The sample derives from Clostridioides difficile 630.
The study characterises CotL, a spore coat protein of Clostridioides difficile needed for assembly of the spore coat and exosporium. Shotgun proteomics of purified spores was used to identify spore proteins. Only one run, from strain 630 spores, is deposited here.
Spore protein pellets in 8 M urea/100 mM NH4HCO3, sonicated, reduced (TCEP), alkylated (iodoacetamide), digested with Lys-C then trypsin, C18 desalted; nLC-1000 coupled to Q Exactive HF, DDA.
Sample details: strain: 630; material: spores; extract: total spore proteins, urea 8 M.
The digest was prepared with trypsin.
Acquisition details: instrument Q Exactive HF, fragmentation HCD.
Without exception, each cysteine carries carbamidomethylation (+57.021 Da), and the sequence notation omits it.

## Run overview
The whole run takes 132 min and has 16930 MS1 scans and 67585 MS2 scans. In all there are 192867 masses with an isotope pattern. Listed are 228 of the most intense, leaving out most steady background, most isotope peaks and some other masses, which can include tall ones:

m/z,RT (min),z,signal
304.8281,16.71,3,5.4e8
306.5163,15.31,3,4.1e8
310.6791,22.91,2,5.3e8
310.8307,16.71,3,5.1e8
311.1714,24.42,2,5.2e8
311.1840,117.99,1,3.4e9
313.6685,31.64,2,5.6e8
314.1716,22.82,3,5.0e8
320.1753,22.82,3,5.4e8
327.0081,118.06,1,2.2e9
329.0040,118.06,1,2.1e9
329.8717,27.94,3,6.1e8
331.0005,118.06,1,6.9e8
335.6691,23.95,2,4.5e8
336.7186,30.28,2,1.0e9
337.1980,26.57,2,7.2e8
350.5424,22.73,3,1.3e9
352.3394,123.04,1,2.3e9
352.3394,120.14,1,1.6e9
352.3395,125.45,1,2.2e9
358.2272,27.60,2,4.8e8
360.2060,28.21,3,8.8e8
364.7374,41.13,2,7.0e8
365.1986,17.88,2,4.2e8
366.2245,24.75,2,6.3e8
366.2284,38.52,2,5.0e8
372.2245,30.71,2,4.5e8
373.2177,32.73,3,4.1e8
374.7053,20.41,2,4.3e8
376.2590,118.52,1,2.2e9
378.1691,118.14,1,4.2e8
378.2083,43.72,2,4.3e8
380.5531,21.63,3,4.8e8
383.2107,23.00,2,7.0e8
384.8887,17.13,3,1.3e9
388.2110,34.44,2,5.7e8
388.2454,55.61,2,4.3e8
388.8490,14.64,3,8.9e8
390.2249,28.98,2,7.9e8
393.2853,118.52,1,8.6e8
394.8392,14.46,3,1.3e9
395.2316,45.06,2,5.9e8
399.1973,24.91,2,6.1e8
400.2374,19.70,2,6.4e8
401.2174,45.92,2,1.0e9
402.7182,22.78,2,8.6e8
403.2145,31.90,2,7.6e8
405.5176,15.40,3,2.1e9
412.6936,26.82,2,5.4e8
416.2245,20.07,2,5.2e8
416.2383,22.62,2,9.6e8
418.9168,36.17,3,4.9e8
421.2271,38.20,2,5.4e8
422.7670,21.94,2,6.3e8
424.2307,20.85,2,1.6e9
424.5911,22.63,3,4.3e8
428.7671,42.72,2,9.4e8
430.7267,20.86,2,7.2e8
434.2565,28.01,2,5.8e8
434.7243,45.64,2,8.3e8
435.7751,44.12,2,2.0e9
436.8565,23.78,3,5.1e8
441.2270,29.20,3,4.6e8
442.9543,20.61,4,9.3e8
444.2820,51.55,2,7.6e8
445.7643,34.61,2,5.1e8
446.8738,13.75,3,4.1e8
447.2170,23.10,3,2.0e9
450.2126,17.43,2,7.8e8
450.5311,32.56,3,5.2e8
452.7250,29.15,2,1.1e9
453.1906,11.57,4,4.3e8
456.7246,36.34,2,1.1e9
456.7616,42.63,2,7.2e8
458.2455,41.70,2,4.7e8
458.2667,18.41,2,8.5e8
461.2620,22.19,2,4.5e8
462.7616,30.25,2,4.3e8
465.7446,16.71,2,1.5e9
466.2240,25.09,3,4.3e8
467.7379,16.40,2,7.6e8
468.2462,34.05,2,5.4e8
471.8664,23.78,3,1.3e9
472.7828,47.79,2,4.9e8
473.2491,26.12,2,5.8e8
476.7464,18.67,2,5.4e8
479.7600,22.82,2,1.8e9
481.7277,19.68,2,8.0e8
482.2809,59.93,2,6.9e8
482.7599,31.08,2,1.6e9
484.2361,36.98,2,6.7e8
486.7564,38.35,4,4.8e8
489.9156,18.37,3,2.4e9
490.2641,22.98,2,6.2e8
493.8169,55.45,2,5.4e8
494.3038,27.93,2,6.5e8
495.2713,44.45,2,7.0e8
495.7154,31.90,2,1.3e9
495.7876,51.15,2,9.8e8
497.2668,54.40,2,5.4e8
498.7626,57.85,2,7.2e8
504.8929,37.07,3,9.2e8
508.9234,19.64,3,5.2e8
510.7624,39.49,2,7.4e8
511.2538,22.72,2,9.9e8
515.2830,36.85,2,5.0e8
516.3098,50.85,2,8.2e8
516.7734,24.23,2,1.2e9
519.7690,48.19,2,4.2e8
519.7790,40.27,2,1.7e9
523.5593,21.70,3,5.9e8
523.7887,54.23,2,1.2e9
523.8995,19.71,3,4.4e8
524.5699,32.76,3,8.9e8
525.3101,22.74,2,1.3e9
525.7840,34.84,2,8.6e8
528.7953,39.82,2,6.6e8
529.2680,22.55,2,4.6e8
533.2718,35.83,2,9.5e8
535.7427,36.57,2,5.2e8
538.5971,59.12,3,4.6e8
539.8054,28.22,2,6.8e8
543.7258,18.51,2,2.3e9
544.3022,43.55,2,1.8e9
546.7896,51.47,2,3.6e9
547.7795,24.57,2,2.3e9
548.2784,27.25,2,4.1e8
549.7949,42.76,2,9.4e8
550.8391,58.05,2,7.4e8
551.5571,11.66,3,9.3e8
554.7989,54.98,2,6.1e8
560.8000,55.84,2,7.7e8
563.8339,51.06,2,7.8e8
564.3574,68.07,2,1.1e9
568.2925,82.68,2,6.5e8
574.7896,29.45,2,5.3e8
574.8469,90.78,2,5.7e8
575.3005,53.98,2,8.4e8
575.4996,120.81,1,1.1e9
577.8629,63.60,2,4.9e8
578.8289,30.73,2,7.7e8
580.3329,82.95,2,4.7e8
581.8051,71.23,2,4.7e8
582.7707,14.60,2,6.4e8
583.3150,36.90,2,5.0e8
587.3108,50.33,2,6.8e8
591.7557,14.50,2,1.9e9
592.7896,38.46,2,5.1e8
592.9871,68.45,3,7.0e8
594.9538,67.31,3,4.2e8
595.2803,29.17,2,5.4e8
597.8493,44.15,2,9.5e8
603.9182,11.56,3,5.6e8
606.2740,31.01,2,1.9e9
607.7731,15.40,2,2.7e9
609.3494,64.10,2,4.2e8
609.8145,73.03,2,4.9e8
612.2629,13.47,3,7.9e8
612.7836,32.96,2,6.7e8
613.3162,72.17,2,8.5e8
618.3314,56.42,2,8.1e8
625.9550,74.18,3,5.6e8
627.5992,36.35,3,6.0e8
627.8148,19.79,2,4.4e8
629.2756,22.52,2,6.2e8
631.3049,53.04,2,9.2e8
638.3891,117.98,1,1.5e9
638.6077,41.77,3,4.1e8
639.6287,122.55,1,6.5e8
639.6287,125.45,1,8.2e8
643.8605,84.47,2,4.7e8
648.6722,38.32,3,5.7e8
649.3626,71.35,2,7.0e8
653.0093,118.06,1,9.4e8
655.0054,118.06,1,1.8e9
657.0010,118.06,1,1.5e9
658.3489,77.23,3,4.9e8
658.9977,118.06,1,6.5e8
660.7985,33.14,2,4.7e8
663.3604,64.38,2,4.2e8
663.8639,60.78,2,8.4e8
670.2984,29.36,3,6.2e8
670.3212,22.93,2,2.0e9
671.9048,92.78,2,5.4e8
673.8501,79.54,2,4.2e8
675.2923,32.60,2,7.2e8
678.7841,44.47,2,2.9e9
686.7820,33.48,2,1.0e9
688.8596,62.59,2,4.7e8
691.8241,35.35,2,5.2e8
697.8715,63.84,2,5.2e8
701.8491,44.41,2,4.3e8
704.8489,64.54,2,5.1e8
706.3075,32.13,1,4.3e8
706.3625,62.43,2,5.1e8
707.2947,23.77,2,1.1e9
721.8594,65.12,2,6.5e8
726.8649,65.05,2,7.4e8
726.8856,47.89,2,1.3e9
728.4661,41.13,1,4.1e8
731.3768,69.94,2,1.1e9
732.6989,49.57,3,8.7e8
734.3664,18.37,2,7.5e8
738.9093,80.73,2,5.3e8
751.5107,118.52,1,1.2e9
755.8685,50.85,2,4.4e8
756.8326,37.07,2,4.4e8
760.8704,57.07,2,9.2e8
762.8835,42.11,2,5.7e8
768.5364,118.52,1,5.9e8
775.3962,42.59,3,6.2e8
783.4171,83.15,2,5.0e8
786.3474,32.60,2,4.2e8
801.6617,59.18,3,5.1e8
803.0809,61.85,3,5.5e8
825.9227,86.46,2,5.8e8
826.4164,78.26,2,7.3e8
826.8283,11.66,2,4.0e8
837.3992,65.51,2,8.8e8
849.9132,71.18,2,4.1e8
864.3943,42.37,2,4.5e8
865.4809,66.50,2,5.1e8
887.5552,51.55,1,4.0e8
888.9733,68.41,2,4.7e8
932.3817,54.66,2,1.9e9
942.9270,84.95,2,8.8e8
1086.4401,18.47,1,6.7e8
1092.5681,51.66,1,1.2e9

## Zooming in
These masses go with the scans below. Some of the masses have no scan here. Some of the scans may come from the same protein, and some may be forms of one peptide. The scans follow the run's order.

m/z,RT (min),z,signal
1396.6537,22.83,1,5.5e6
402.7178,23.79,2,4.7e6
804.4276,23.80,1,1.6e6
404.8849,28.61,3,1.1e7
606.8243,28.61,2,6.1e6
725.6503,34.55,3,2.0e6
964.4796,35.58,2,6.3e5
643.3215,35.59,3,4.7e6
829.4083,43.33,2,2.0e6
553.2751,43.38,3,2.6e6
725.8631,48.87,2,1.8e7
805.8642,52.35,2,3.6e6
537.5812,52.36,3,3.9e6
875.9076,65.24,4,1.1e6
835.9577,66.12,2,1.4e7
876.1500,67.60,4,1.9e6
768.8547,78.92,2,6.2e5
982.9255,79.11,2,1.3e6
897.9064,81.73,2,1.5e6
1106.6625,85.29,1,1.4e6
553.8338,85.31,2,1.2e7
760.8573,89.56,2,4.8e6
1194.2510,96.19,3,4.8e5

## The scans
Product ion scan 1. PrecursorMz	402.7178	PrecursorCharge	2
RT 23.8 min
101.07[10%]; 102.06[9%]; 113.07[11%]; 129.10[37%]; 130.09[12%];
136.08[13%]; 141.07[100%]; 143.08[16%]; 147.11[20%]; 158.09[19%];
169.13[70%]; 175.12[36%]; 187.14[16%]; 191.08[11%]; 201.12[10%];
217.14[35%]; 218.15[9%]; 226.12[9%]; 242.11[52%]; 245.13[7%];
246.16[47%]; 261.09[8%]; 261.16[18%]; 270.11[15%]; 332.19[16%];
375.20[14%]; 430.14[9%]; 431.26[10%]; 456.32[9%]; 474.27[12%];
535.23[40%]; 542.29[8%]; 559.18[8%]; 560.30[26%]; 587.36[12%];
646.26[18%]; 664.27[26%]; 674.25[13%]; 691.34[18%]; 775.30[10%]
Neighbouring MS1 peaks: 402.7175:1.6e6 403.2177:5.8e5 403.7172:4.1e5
Assignment: LMEVANK (0.98)
Source protein: ATP-binding protein (SAMEA1402399_03990, A0AB74QHF7)
Peak annotations:
imm(E) 102.06
y(1)-H2O 129.10
y(1)-NH3 130.09
y(1) 147.11
a(2) 217.14
b(2) 245.13
y(2) 261.16
y(3) 332.19
y(4) 431.26
y(5)-H2O 542.29
y(5) 560.30
y(6) 691.34

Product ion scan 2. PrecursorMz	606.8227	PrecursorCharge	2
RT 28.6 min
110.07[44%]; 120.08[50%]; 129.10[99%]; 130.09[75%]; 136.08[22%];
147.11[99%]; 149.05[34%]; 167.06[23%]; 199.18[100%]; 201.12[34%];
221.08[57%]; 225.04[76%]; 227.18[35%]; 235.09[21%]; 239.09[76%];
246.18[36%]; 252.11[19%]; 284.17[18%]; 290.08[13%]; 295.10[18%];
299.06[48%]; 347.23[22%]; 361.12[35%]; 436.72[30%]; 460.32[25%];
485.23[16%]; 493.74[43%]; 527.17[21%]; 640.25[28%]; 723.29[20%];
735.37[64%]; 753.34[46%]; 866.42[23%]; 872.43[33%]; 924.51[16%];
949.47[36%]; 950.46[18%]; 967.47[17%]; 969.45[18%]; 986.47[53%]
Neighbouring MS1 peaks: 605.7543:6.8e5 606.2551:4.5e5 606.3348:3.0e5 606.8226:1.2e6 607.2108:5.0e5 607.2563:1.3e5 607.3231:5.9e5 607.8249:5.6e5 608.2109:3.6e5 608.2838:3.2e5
Assignment: IINHCDITVK (0.99)
Source protein: ATP-binding protein (SAMEA1402399_03990, A0AB74QHF7)
Peak annotations:
imm(H) 110.07
y(1)-H2O 129.10
y(1)-NH3 130.09
y(1) 147.11
a(2) 199.18
int. TV 201.12
b(2) 227.18
y(2) 246.18
int. NH 252.11
y(3) 347.23
y(7)^2 436.72
y(4) 460.32
y(8)-NH3^2 485.23
y(8)^2 493.74
int. NHCD 527.17
y(6) 735.37
b(6) 753.34
b(7) 866.42
y(7) 872.43
b(8)-H2O 949.47
b(8) 967.47
y(8)-NH3 969.45
y(8) 986.47

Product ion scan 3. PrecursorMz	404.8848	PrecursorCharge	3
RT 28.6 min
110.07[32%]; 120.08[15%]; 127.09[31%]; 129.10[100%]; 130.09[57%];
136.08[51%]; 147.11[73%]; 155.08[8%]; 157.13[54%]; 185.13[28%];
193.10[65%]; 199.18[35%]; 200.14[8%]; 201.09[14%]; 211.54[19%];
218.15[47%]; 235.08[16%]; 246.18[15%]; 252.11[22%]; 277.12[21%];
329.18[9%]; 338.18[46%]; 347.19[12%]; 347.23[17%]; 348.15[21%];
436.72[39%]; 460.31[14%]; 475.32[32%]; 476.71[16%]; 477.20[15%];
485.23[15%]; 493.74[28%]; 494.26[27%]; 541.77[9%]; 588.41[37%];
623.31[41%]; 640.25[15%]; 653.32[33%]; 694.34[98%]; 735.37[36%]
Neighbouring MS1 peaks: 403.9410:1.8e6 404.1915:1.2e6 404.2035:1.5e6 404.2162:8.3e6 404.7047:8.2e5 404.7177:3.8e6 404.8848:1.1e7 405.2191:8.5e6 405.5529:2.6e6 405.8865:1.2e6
Same neutral mass as scan 2, in a different charge state and at about the same time. Shared peaks include scan 2's y(1), y(2), y(3), y(4), y(6), y(7)^2 and y(8)^2.
Assignment: IINHCDITVK (0.99)
Source protein: ATP-binding protein (SAMEA1402399_03990, A0AB74QHF7)
Peak annotations:
imm(H) 110.07
y(1)-H2O 129.10
y(1)-NH3 130.09
y(1) 147.11
a(2) 199.18
y(2) 246.18
y(3) 347.23
y(7)^2 436.72
y(4) 460.31
y(8)-NH3^2 485.23
y(8)^2 493.74
y(9)-NH3^2 541.77
y(6) 735.37

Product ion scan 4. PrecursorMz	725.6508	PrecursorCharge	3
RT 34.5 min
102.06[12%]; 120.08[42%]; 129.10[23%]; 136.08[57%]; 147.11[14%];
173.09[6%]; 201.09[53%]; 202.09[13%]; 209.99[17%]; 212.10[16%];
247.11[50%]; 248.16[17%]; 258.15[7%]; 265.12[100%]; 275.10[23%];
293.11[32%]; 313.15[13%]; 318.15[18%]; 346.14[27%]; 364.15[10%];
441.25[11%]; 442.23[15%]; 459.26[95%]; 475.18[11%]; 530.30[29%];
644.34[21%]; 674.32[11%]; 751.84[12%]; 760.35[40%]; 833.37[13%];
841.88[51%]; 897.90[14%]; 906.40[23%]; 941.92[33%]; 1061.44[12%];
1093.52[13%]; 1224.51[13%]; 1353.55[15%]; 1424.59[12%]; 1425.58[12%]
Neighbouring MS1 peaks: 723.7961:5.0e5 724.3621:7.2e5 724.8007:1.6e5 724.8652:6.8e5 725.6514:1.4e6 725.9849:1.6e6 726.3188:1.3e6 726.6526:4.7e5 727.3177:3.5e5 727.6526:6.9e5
Assignment: EYAEYGDRGDNGGFNAPNTK (0.99)
Source protein: ATP-binding protein (SAMEA1402399_03990, A0AB74QHF7)
Peak annotations:
a(1) 102.06
imm(F) 120.08
y(1)-H2O 129.10
imm(Y) 136.08
y(1) 147.11
y(3)-NH3^2 173.09
int. AE 201.09
int. PN 212.10
y(2) 248.16
a(2) 265.12
b(2)-H2O 275.10
b(2) 293.11
int. PNT 313.15
b(3)-H2O 346.14
b(3) 364.15
y(4)-H2O 441.25
y(4)-NH3 442.23
y(4) 459.26
b(4)-H2O 475.18
y(5) 530.30
y(6) 644.34
y(13)^2 674.32
y(15)-NH3^2 751.84
y(15)^2 760.35
y(16)-NH3^2 833.37
y(16)^2 841.88
y(17)-NH3^2 897.90
y(17)^2 906.40
y(18)^2 941.92

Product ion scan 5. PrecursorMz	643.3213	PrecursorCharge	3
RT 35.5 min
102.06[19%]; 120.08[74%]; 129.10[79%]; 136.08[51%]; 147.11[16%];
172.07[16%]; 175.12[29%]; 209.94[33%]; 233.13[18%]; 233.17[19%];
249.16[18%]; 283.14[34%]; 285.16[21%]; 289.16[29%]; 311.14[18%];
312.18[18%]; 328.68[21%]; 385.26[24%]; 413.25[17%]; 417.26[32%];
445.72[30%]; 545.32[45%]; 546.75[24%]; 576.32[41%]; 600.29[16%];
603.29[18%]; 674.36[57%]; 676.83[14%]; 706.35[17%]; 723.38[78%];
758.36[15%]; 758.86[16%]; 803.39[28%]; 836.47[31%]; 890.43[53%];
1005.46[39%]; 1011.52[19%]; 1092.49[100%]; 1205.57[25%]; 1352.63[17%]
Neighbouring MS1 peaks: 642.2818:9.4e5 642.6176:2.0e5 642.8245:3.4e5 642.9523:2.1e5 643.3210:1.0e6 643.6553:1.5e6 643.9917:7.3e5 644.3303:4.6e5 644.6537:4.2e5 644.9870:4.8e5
Assignment: KGNIYFISDSEEQKNR (0.99)
Source protein: ATP-binding protein (SAMEA1402399_03990, A0AB74QHF7)
Peak annotations:
imm(E) 102.06
imm(F) 120.08
imm(Y) 136.08
int. GN 172.07
y(1) 175.12
b(3)-NH3 283.14
int. GNI 285.16
y(2) 289.16
int. YF 311.14
y(5)-H2O^2 328.68
a(4) 385.26
b(4) 413.25
y(3) 417.26
y(7)^2 445.72
y(4) 545.32
y(9)^2 546.75
b(5) 576.32
y(10)^2 603.29
y(5) 674.36
y(11)^2 676.83
b(6)-NH3 706.35
b(6) 723.38
y(12)^2 758.36
y(12)^2 M+1 758.86
b(7) 836.47
y(7) 890.43
y(8) 1005.46
y(9) 1092.49
y(10) 1205.57
y(11) 1352.63

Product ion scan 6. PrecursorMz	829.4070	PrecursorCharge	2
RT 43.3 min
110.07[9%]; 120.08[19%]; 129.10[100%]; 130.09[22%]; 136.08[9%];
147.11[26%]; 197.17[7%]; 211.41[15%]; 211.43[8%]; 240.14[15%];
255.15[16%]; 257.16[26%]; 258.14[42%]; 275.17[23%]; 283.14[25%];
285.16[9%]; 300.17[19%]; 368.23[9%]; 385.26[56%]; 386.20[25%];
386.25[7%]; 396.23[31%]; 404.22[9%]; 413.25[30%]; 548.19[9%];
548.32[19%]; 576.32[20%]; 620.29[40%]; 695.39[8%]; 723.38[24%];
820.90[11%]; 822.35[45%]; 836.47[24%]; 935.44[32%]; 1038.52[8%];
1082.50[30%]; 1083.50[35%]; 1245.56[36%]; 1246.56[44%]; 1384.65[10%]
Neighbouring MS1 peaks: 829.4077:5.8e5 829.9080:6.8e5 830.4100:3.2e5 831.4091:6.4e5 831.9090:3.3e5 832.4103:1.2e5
Relative to scan 5, the neutral mass is about 270.14 Da lighter. Recurring here: that scan's b(4), b(5), b(6) and b(7). Moved by the same mass: scan 5's y(3) to 147.11 (y(1) here), y(4) to 275.17 (y(2) here), y(5) to 404.22 (y(3) here), y(7) to 620.29 (y(5) here), y(9) to 822.35 (y(7) here).
Assignment: KGNIYFISDSEEQK (0.99)
Source protein: ATP-binding protein (SAMEA1402399_03990, A0AB74QHF7)
Peak annotations:
imm(F) 120.08
y(1)-H2O 129.10
y(1)-NH3 130.09
imm(Y) 136.08
y(1) 147.11
y(2)-H2O 257.16
y(2)-NH3 258.14
y(2) 275.17
b(3)-NH3 283.14
int. GNI 285.16
b(3) 300.17
a(4) 385.26
y(3)-H2O 386.20
b(4)-NH3 396.23
y(3) 404.22
b(4) 413.25
a(5) 548.32
b(5) 576.32
y(5) 620.29
a(6) 695.39
b(6) 723.38
precursor-NH3^2 820.90
y(7) 822.35
b(7) 836.47
y(8) 935.44
b(9) 1038.52
y(9) 1082.50
y(9) M+1 1083.50
y(10) 1245.56
y(10) M+1 1246.56

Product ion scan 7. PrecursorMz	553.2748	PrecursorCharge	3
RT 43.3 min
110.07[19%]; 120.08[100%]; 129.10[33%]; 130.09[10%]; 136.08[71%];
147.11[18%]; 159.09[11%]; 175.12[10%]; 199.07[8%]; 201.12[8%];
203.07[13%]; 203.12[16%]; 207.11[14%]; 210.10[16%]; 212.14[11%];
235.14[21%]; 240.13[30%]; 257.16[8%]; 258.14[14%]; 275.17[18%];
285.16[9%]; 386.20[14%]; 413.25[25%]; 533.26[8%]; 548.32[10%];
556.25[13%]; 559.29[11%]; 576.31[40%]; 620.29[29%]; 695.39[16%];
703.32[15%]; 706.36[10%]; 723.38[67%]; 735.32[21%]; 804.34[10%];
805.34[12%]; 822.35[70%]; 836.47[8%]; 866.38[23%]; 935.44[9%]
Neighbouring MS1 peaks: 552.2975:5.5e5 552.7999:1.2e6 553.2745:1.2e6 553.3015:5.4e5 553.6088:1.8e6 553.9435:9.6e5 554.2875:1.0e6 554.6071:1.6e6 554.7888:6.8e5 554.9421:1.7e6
Same neutral mass as scan 6, in a different charge state and at about the same time. The peaks in common include that scan's b(5), b(6), b(7), y(1), y(2), y(5), y(7) and y(8).
Assignment: KGNIYFISDSEEQK (0.99)
Source protein: ATP-binding protein (SAMEA1402399_03990, A0AB74QHF7)
Peak annotations:
imm(F) 120.08
y(1)-H2O 129.10
y(1)-NH3 130.09
imm(Y) 136.08
y(1) 147.11
int. IS 201.12
int. SD 203.07
y(2)-H2O 257.16
y(2)-NH3 258.14
y(2) 275.17
int. GNI 285.16
y(3)-H2O 386.20
b(4) 413.25
y(4) 533.26
a(5) 548.32
b(5)-NH3 559.29
b(5) 576.31
y(5) 620.29
a(6) 695.39
b(6)-NH3 706.36
b(6) 723.38
y(6) 735.32
y(7)-H2O 804.34
y(7) 822.35
b(7) 836.47
y(8) 935.44

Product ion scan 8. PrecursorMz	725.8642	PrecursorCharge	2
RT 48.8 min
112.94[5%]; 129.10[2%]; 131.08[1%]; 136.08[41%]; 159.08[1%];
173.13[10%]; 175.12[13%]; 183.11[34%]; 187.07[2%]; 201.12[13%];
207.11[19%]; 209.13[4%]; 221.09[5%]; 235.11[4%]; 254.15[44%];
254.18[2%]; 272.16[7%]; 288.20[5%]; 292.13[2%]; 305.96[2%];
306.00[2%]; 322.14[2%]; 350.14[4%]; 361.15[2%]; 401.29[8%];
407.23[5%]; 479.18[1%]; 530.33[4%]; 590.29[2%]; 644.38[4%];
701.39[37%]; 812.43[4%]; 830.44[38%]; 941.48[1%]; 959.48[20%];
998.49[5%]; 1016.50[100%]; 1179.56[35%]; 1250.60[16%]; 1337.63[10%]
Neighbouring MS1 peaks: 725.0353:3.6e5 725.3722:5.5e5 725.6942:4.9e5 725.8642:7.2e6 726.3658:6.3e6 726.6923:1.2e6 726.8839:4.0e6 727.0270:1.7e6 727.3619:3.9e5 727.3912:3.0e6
Assignment: LSAYGEEGNEIIR (0.99)
Source protein: ATP-binding protein (SAMEA1402399_03990, A0AB74QHF7)
Peak annotations:
int. SA-CO 131.08
imm(Y) 136.08
int. SA 159.08
a(2) 173.13
y(1) 175.12
b(2)-H2O 183.11
int. GE 187.07
b(2) 201.12
int. AY-CO 207.11
int. YG 221.09
int. AY 235.11
b(3)-H2O 254.15
b(3) 272.16
y(2) 288.20
int. AYG 292.13
int. SAY 322.14
int. YGE 350.14
y(3) 401.29
int. YGEE 479.18
y(4) 530.33
y(10)^2 590.29
y(5) 644.38
y(6) 701.39
y(7)-H2O 812.43
y(7) 830.44
y(8)-H2O 941.48
y(8) 959.48
y(9)-H2O 998.49
y(9) 1016.50
y(10) 1179.56
y(11) 1250.60
y(12) 1337.63

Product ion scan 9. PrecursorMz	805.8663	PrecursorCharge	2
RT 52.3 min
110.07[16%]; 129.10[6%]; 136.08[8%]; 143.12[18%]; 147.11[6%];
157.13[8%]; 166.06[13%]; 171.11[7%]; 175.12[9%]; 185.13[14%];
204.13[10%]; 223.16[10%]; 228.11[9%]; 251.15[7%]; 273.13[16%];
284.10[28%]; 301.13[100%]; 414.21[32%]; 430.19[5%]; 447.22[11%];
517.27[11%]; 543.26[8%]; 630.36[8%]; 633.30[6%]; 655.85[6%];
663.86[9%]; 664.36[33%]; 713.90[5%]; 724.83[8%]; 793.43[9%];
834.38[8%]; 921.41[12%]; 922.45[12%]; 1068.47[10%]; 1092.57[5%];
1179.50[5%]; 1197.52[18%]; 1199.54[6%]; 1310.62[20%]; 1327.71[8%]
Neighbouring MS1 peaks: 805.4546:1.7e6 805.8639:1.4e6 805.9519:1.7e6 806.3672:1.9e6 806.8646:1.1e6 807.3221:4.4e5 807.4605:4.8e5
Assignment: YHIEFSGGSWNEGK (0.99)
Source protein: ATP-binding protein (SAMEA1402399_03990, A0AB74QHF7)
Peak annotations:
imm(H) 110.07
y(1)-H2O 129.10
imm(Y) 136.08
y(1) 147.11
y(2) 204.13
int. HI-CO 223.16
int. HI 251.15
a(2) 273.13
b(2) 301.13
b(3) 414.21
y(4)-NH3 430.19
y(4) 447.22
b(4) 543.26
y(5) 633.30
b(7) 834.38
y(9) 921.41
y(10) 1068.47
y(11)-H2O 1179.50
y(11) 1197.52

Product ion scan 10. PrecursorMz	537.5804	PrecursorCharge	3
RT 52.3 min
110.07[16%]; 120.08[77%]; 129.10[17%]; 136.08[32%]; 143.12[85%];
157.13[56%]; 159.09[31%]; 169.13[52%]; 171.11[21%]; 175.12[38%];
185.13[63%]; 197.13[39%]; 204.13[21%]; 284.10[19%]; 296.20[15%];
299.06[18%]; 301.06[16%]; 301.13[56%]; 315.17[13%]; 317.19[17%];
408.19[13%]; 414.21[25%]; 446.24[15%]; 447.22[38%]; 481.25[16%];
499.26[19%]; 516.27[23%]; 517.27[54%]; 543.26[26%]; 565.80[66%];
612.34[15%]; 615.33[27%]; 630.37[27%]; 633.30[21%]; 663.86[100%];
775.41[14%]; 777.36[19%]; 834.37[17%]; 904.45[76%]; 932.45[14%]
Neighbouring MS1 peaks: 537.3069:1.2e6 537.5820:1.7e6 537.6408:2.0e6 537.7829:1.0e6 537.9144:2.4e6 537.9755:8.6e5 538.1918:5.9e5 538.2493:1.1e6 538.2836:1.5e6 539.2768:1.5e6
Same neutral mass as scan 9, at another charge and at about the same time. Recurring here: scan 9's b(2), b(3), b(4), b(7), y(2), y(4) and y(5).
Assignment: YHIEFSGGSWNEGK (0.99)
Source protein: ATP-binding protein (SAMEA1402399_03990, A0AB74QHF7)
Peak annotations:
imm(H) 110.07
imm(F) 120.08
y(1)-H2O 129.10
imm(Y) 136.08
imm(W) 159.09
y(2) 204.13
b(2) 301.13
y(3)-H2O 315.17
b(3) 414.21
y(4) 447.22
b(4) 543.26
y(5) 633.30
b(6) 777.36
b(7) 834.37

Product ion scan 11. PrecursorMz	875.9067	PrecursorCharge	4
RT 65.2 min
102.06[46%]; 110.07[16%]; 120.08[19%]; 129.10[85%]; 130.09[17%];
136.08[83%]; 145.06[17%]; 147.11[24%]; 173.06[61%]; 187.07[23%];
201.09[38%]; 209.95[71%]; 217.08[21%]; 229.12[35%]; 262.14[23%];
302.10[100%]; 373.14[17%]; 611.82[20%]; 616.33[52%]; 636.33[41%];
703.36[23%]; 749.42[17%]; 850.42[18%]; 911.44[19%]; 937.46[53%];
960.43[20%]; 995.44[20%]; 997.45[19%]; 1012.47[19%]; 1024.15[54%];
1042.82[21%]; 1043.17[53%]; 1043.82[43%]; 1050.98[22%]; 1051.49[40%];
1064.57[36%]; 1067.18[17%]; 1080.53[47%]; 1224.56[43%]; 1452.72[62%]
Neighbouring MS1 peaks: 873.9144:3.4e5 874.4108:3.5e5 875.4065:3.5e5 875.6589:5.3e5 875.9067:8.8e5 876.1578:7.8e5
Assignment: DGEAGPNGRPGLGGYGGSGGYHGYNTLSFSPSGIDK at M+2 (0.80); DGEAGPN[+0.9840]GRPGLGGYGGSGGYHGYNTLSFSPSGIDK at M+1 (0.05)
Source protein: ATP-binding protein (SAMEA1402399_03990, A0AB74QHF7)
Peak annotations, taking the likeliest candidate:
imm(E) 102.06
imm(H) 110.07
imm(F) 120.08
y(1)-H2O 129.10
y(1)-NH3 130.09
imm(Y) 136.08
a(2) 145.06
y(1) 147.11
b(2) 173.06
y(2) 262.14
b(3) 302.10
b(4) 373.14
y(6) 616.33
y(7) 703.36
y(8) 850.42
y(9) 937.46
y(32)^3 1042.82
y(21)^2 1050.98

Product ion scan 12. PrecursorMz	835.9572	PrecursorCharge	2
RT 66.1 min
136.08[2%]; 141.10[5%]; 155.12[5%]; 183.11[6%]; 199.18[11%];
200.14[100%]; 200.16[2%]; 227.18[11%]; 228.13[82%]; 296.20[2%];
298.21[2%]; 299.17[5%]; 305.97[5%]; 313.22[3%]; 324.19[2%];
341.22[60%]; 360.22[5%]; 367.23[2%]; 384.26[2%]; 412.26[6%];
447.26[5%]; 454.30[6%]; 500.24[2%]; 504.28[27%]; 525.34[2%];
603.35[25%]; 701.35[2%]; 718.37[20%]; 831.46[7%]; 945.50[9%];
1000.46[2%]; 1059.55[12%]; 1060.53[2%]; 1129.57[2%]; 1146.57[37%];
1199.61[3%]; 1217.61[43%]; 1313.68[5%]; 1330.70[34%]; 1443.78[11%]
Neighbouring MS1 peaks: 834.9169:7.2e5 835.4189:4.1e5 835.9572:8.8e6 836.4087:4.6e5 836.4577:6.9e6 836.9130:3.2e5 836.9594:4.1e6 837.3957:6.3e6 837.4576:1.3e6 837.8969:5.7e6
Assignment: NIILASNNLDVGSNVK (0.99)
Source protein: ATP-binding protein (SAMEA1402399_03990, A0AB74QHF7)
Peak annotations:
int. II-CO 199.18
a(2) 200.14
int. II 227.18
b(2) 228.13
int. ILA 298.21
a(3) 313.22
b(3)-NH3 324.19
b(3) 341.22
y(3) 360.22
y(4) 447.26
b(4) 454.30
y(5) 504.28
b(5) 525.34
y(6) 603.35
y(7)-NH3 701.35
y(7) 718.37
y(8) 831.46
y(9) 945.50
y(10) 1059.55
y(11) 1146.57
y(12)-H2O 1199.61
y(12) 1217.61
y(13)-NH3 1313.68
y(13) 1330.70
y(14) 1443.78

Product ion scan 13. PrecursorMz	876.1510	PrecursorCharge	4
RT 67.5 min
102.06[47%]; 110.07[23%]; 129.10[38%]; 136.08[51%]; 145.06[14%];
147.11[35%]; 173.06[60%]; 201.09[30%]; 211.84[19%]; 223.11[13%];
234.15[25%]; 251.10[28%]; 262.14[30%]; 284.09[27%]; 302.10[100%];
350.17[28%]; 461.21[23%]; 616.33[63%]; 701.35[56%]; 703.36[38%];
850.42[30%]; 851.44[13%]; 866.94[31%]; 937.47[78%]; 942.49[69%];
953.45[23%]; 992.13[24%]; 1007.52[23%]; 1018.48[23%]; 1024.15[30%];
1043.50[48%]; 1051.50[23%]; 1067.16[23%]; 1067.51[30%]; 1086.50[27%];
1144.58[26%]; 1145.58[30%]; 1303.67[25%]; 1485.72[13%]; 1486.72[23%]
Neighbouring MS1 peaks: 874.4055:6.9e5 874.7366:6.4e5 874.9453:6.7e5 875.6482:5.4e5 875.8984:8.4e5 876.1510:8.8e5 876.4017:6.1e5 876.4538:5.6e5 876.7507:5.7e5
Assignment: DGEAGPN[+0.9840]GRPGLGGYGGSGGYHGYNTLSFSPSGIDK at M+2 (0.80); DGEAGPNGRPGLGGYGGSGGYHGYN[+0.9840]TLSFSPSGIDK at M+2 (0.05); none of these (0.15)
Source protein: ATP-binding protein (SAMEA1402399_03990, A0AB74QHF7)
Peak annotations, taking the likeliest candidate:
imm(E) 102.06
imm(H) 110.07
y(1)-H2O 129.10
imm(Y) 136.08
a(2) 145.06
y(1) 147.11
b(2) 173.06
int. EA 201.09
y(2) 262.14
b(3)-H2O 284.09
b(3) 302.10
y(6) 616.33
y(7) 703.36
y(8) 850.42
y(9) 937.47
y(29)^3 953.45
y(31)^3 1024.15
y(14) 1485.72
y(14) M+1 1486.72

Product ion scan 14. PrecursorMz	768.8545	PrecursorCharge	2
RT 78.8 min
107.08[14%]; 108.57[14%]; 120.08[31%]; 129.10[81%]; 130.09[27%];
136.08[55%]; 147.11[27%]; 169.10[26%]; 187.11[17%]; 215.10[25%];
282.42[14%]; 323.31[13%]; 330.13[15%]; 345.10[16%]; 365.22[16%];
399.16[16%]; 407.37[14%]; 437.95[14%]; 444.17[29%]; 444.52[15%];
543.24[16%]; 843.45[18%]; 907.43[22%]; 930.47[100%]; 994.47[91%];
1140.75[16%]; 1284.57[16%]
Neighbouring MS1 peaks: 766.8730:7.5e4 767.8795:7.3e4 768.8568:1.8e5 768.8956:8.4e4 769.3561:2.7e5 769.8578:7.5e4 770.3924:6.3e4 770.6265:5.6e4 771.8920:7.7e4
Assignment: VDDNVSTFM[+15.9949]FFAK (0.99)
Source protein: ATP-binding protein (SAMEA1402399_03990, A0AB74QHF7)
Peak annotations:
imm(F) 120.08
y(1)-H2O 129.10
y(1)-NH3 130.09
y(1) 147.11
a(2) 187.11
b(2) 215.10
b(3) 330.13
int. DDN 345.10
y(3) 365.22
b(4) 444.17
b(5) 543.24
y(7)-CH4SO 843.45
y(7) 907.43
y(8)-CH4SO 930.47
y(8) 994.47

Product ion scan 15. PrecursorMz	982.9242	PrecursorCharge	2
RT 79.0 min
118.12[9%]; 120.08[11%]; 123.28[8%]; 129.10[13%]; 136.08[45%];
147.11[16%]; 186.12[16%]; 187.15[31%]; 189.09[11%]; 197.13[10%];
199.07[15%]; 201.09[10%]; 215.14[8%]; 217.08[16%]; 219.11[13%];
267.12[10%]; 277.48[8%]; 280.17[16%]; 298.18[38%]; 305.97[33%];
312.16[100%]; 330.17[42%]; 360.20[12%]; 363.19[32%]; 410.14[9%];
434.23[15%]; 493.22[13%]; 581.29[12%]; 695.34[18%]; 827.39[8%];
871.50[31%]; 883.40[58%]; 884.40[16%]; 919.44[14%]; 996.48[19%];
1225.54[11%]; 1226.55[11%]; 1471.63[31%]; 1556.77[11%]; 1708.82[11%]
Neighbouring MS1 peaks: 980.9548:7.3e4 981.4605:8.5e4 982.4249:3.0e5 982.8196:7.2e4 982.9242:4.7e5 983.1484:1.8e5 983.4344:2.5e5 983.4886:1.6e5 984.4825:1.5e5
Assignment: DTIYMDDNLGMNFASEK at M+1 (0.90)
Peak annotations:
imm(F) 120.08
y(1)-H2O 129.10
imm(Y) 136.08
y(1) 147.11
int. TI-CO 187.15
a(2) 189.09
int. TI-H2O 197.13
b(2)-H2O 199.07
int. TI 215.14
b(2) 217.08
int. FA 219.11
b(3)-H2O 312.16
b(3) 330.17
y(3) 363.19
int. YMD 410.14
y(4) 434.23
b(4) 493.22
y(5) 581.29
y(6) 695.34
y(8) 883.40
y(9) 996.48
y(11) 1225.54
y(11) M+1 1226.55
y(13) 1471.63

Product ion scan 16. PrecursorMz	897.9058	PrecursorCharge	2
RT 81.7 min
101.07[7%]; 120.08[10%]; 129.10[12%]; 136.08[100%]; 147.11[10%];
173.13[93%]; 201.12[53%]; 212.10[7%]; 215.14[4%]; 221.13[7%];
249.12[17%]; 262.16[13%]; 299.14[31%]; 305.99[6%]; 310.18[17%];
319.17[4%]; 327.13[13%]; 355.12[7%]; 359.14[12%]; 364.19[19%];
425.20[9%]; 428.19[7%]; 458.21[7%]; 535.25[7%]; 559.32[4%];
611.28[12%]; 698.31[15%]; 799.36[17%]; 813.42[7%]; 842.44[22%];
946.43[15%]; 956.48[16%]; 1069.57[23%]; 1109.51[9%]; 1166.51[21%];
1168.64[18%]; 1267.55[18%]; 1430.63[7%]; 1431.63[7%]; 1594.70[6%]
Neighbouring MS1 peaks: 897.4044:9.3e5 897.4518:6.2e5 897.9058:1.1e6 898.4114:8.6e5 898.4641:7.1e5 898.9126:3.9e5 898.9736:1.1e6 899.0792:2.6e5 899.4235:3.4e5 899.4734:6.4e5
Assignment: TVYYTGYFTSWDYK at M+1 (0.99)
Source protein: ATP-binding protein (SAMEA1402399_03990, A0AB74QHF7)
Peak annotations:
imm(F) 120.08
y(1)-H2O 129.10
imm(Y) 136.08
y(1) 147.11
a(2) 173.13
b(2) 201.12
int. FT-CO 221.13
int. FT 249.12
int. YY-CO 299.14
y(2) 310.18
int. YY 327.13
b(3) 364.19
y(3) 425.20
y(4) 611.28
y(5) 698.31
y(6) 799.36
y(7) 946.43
y(9) 1166.51
y(11) 1430.63
y(11) M+1 1431.63

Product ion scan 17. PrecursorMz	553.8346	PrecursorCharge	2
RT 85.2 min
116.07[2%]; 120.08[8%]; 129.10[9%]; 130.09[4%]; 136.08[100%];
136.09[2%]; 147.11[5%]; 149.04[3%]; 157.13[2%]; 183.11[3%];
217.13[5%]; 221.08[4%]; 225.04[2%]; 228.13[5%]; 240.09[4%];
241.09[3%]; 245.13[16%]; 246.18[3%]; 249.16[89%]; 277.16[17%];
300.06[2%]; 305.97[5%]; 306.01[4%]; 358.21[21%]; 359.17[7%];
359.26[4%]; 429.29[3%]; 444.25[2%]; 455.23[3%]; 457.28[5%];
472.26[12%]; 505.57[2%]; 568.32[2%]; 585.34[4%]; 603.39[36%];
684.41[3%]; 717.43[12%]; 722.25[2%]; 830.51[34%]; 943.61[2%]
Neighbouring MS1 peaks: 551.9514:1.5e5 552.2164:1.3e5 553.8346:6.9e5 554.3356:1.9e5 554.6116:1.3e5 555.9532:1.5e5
Assignment: YILNPFIVK (0.99)
Source protein: ATP-binding protein (SAMEA1402399_03990, A0AB74QHF7)
Peak annotations:
imm(F) 120.08
y(1)-H2O 129.10
y(1)-NH3 130.09
imm(Y) 136.08
y(1) 147.11
int. PF-CO 217.13
int. LN 228.13
int. PF 245.13
y(2) 246.18
a(2) 249.16
b(2) 277.16
int. PFI 358.21
int. NPF 359.17
y(3) 359.26
int. PFIV 457.28
int. LNPF 472.26
y(5) 603.39
y(6) 717.43
y(7) 830.51
y(8) 943.61

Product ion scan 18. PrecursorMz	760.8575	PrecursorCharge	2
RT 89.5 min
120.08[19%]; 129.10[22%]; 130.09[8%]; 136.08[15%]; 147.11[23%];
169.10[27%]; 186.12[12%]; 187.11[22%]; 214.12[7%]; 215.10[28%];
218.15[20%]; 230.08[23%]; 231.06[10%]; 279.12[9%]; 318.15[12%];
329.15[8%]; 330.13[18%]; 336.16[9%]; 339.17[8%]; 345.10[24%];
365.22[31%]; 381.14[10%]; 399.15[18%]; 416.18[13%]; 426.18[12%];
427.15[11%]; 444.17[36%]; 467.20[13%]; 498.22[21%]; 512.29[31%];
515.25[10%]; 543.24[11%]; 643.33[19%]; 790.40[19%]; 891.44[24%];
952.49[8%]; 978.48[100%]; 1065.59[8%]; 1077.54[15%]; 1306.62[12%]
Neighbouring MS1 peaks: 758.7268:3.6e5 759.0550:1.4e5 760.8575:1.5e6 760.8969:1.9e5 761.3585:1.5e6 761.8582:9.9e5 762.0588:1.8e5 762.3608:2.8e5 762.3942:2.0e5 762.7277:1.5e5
Relative to scan 14, the neutral mass is about 15.99 Da lighter. Shared peaks include scan 14's b(2), b(3), b(4), b(5), y(1) and y(3). Shifted by that mass: scan 14's y(7) to 891.44, y(8) to 978.48.
Assignment: VDDNVSTFMFFAK (0.99)
Source protein: ATP-binding protein (SAMEA1402399_03990, A0AB74QHF7)
Peak annotations:
imm(F) 120.08
y(1)-H2O 129.10
y(1)-NH3 130.09
y(1) 147.11
int. NV-CO 186.12
a(2) 187.11
int. NV 214.12
b(2) 215.10
y(2) 218.15
int. DN 230.08
int. DD 231.06
int. FM 279.12
int. STF-H2O 318.15
int. DNV 329.15
b(3) 330.13
int. STF 336.16
int. DDN 345.10
y(3) 365.22
a(4) 416.18
int. FMF 426.18
b(4)-NH3 427.15
b(4) 444.17
y(4) 512.29
a(5) 515.25
b(5) 543.24
y(5) 643.33
y(6) 790.40
y(7) 891.44
y(8) 978.48
y(9) 1077.54
y(11) 1306.62

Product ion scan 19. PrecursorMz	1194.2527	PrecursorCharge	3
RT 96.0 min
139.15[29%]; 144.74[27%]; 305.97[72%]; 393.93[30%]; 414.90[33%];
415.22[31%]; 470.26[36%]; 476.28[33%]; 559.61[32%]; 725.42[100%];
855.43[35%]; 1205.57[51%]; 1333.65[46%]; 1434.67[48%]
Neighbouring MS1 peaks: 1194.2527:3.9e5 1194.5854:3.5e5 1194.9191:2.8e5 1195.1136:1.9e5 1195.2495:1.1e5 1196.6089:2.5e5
Assignment: KDYVYSVSDFNSILTNVTVTQNEELEDSITR at M+1 (0.55); none of these (0.45)
Source protein: ATP-binding protein (SAMEA1402399_03990, A0AB74QHF7), if the peptide is right
Peak annotations:
y(4) 476.28
b(7) 855.43
y(10) 1205.57
y(11) 1333.65
y(12) 1434.67

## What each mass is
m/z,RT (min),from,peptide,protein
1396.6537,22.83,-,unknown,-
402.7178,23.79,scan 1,LMEVANK,ATP-binding protein (A0AB74QHF7)
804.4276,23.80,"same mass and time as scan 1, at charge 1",LMEVANK,ATP-binding protein (A0AB74QHF7)
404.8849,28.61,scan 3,IINHCDITVK,ATP-binding protein (A0AB74QHF7)
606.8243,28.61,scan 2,IINHCDITVK,ATP-binding protein (A0AB74QHF7)
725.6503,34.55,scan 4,EYAEYGDRGDNGGFNAPNTK,ATP-binding protein (A0AB74QHF7)
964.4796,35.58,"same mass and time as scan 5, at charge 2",KGNIYFISDSEEQKNR,ATP-binding protein (A0AB74QHF7)
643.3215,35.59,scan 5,KGNIYFISDSEEQKNR,ATP-binding protein (A0AB74QHF7)
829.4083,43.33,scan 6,KGNIYFISDSEEQK,ATP-binding protein (A0AB74QHF7)
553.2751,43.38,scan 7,KGNIYFISDSEEQK,ATP-binding protein (A0AB74QHF7)
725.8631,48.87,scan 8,LSAYGEEGNEIIR,ATP-binding protein (A0AB74QHF7)
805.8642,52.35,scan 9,YHIEFSGGSWNEGK,ATP-binding protein (A0AB74QHF7)
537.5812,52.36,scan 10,YHIEFSGGSWNEGK,ATP-binding protein (A0AB74QHF7)
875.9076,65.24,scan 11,DGEAGPNGRPGLGGYGGSGGYHGYNTLSFSPSGIDK at M+2 (uncertain),ATP-binding protein (A0AB74QHF7)
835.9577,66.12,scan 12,NIILASNNLDVGSNVK,ATP-binding protein (A0AB74QHF7)
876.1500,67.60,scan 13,DGEAGPN[+0.9840]GRPGLGGYGGSGGYHGYNTLSFSPSGIDK at M+2 (uncertain),ATP-binding protein (A0AB74QHF7)
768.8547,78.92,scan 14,VDDNVSTFM[+15.9949]FFAK,ATP-binding protein (A0AB74QHF7)
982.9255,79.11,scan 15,DTIYMDDNLGMNFASEK at M+1,-
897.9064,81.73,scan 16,TVYYTGYFTSWDYK at M+1,ATP-binding protein (A0AB74QHF7)
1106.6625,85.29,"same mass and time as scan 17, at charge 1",YILNPFIVK,ATP-binding protein (A0AB74QHF7)
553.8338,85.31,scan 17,YILNPFIVK,ATP-binding protein (A0AB74QHF7)
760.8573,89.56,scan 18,VDDNVSTFMFFAK,ATP-binding protein (A0AB74QHF7)
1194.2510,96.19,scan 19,KDYVYSVSDFNSILTNVTVTQNEELEDSITR at M+1 (uncertain),"ATP-binding protein (A0AB74QHF7), if the peptide is right"

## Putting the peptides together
- Scans 1, 2, 3, 4, 5, 6, 7, 8, 9, 10, 11, 12, 13, 14, 16, 17 and 18: 12 peptides of ATP-binding protein (SAMEA1402399_03990, A0AB74QHF7). These scans cover residues 431-437, 469-481, 487-495, 528-540, 558-573, 687-762, 769-782 and 788-807 of its 831 residues. Scan 19 may belong here too.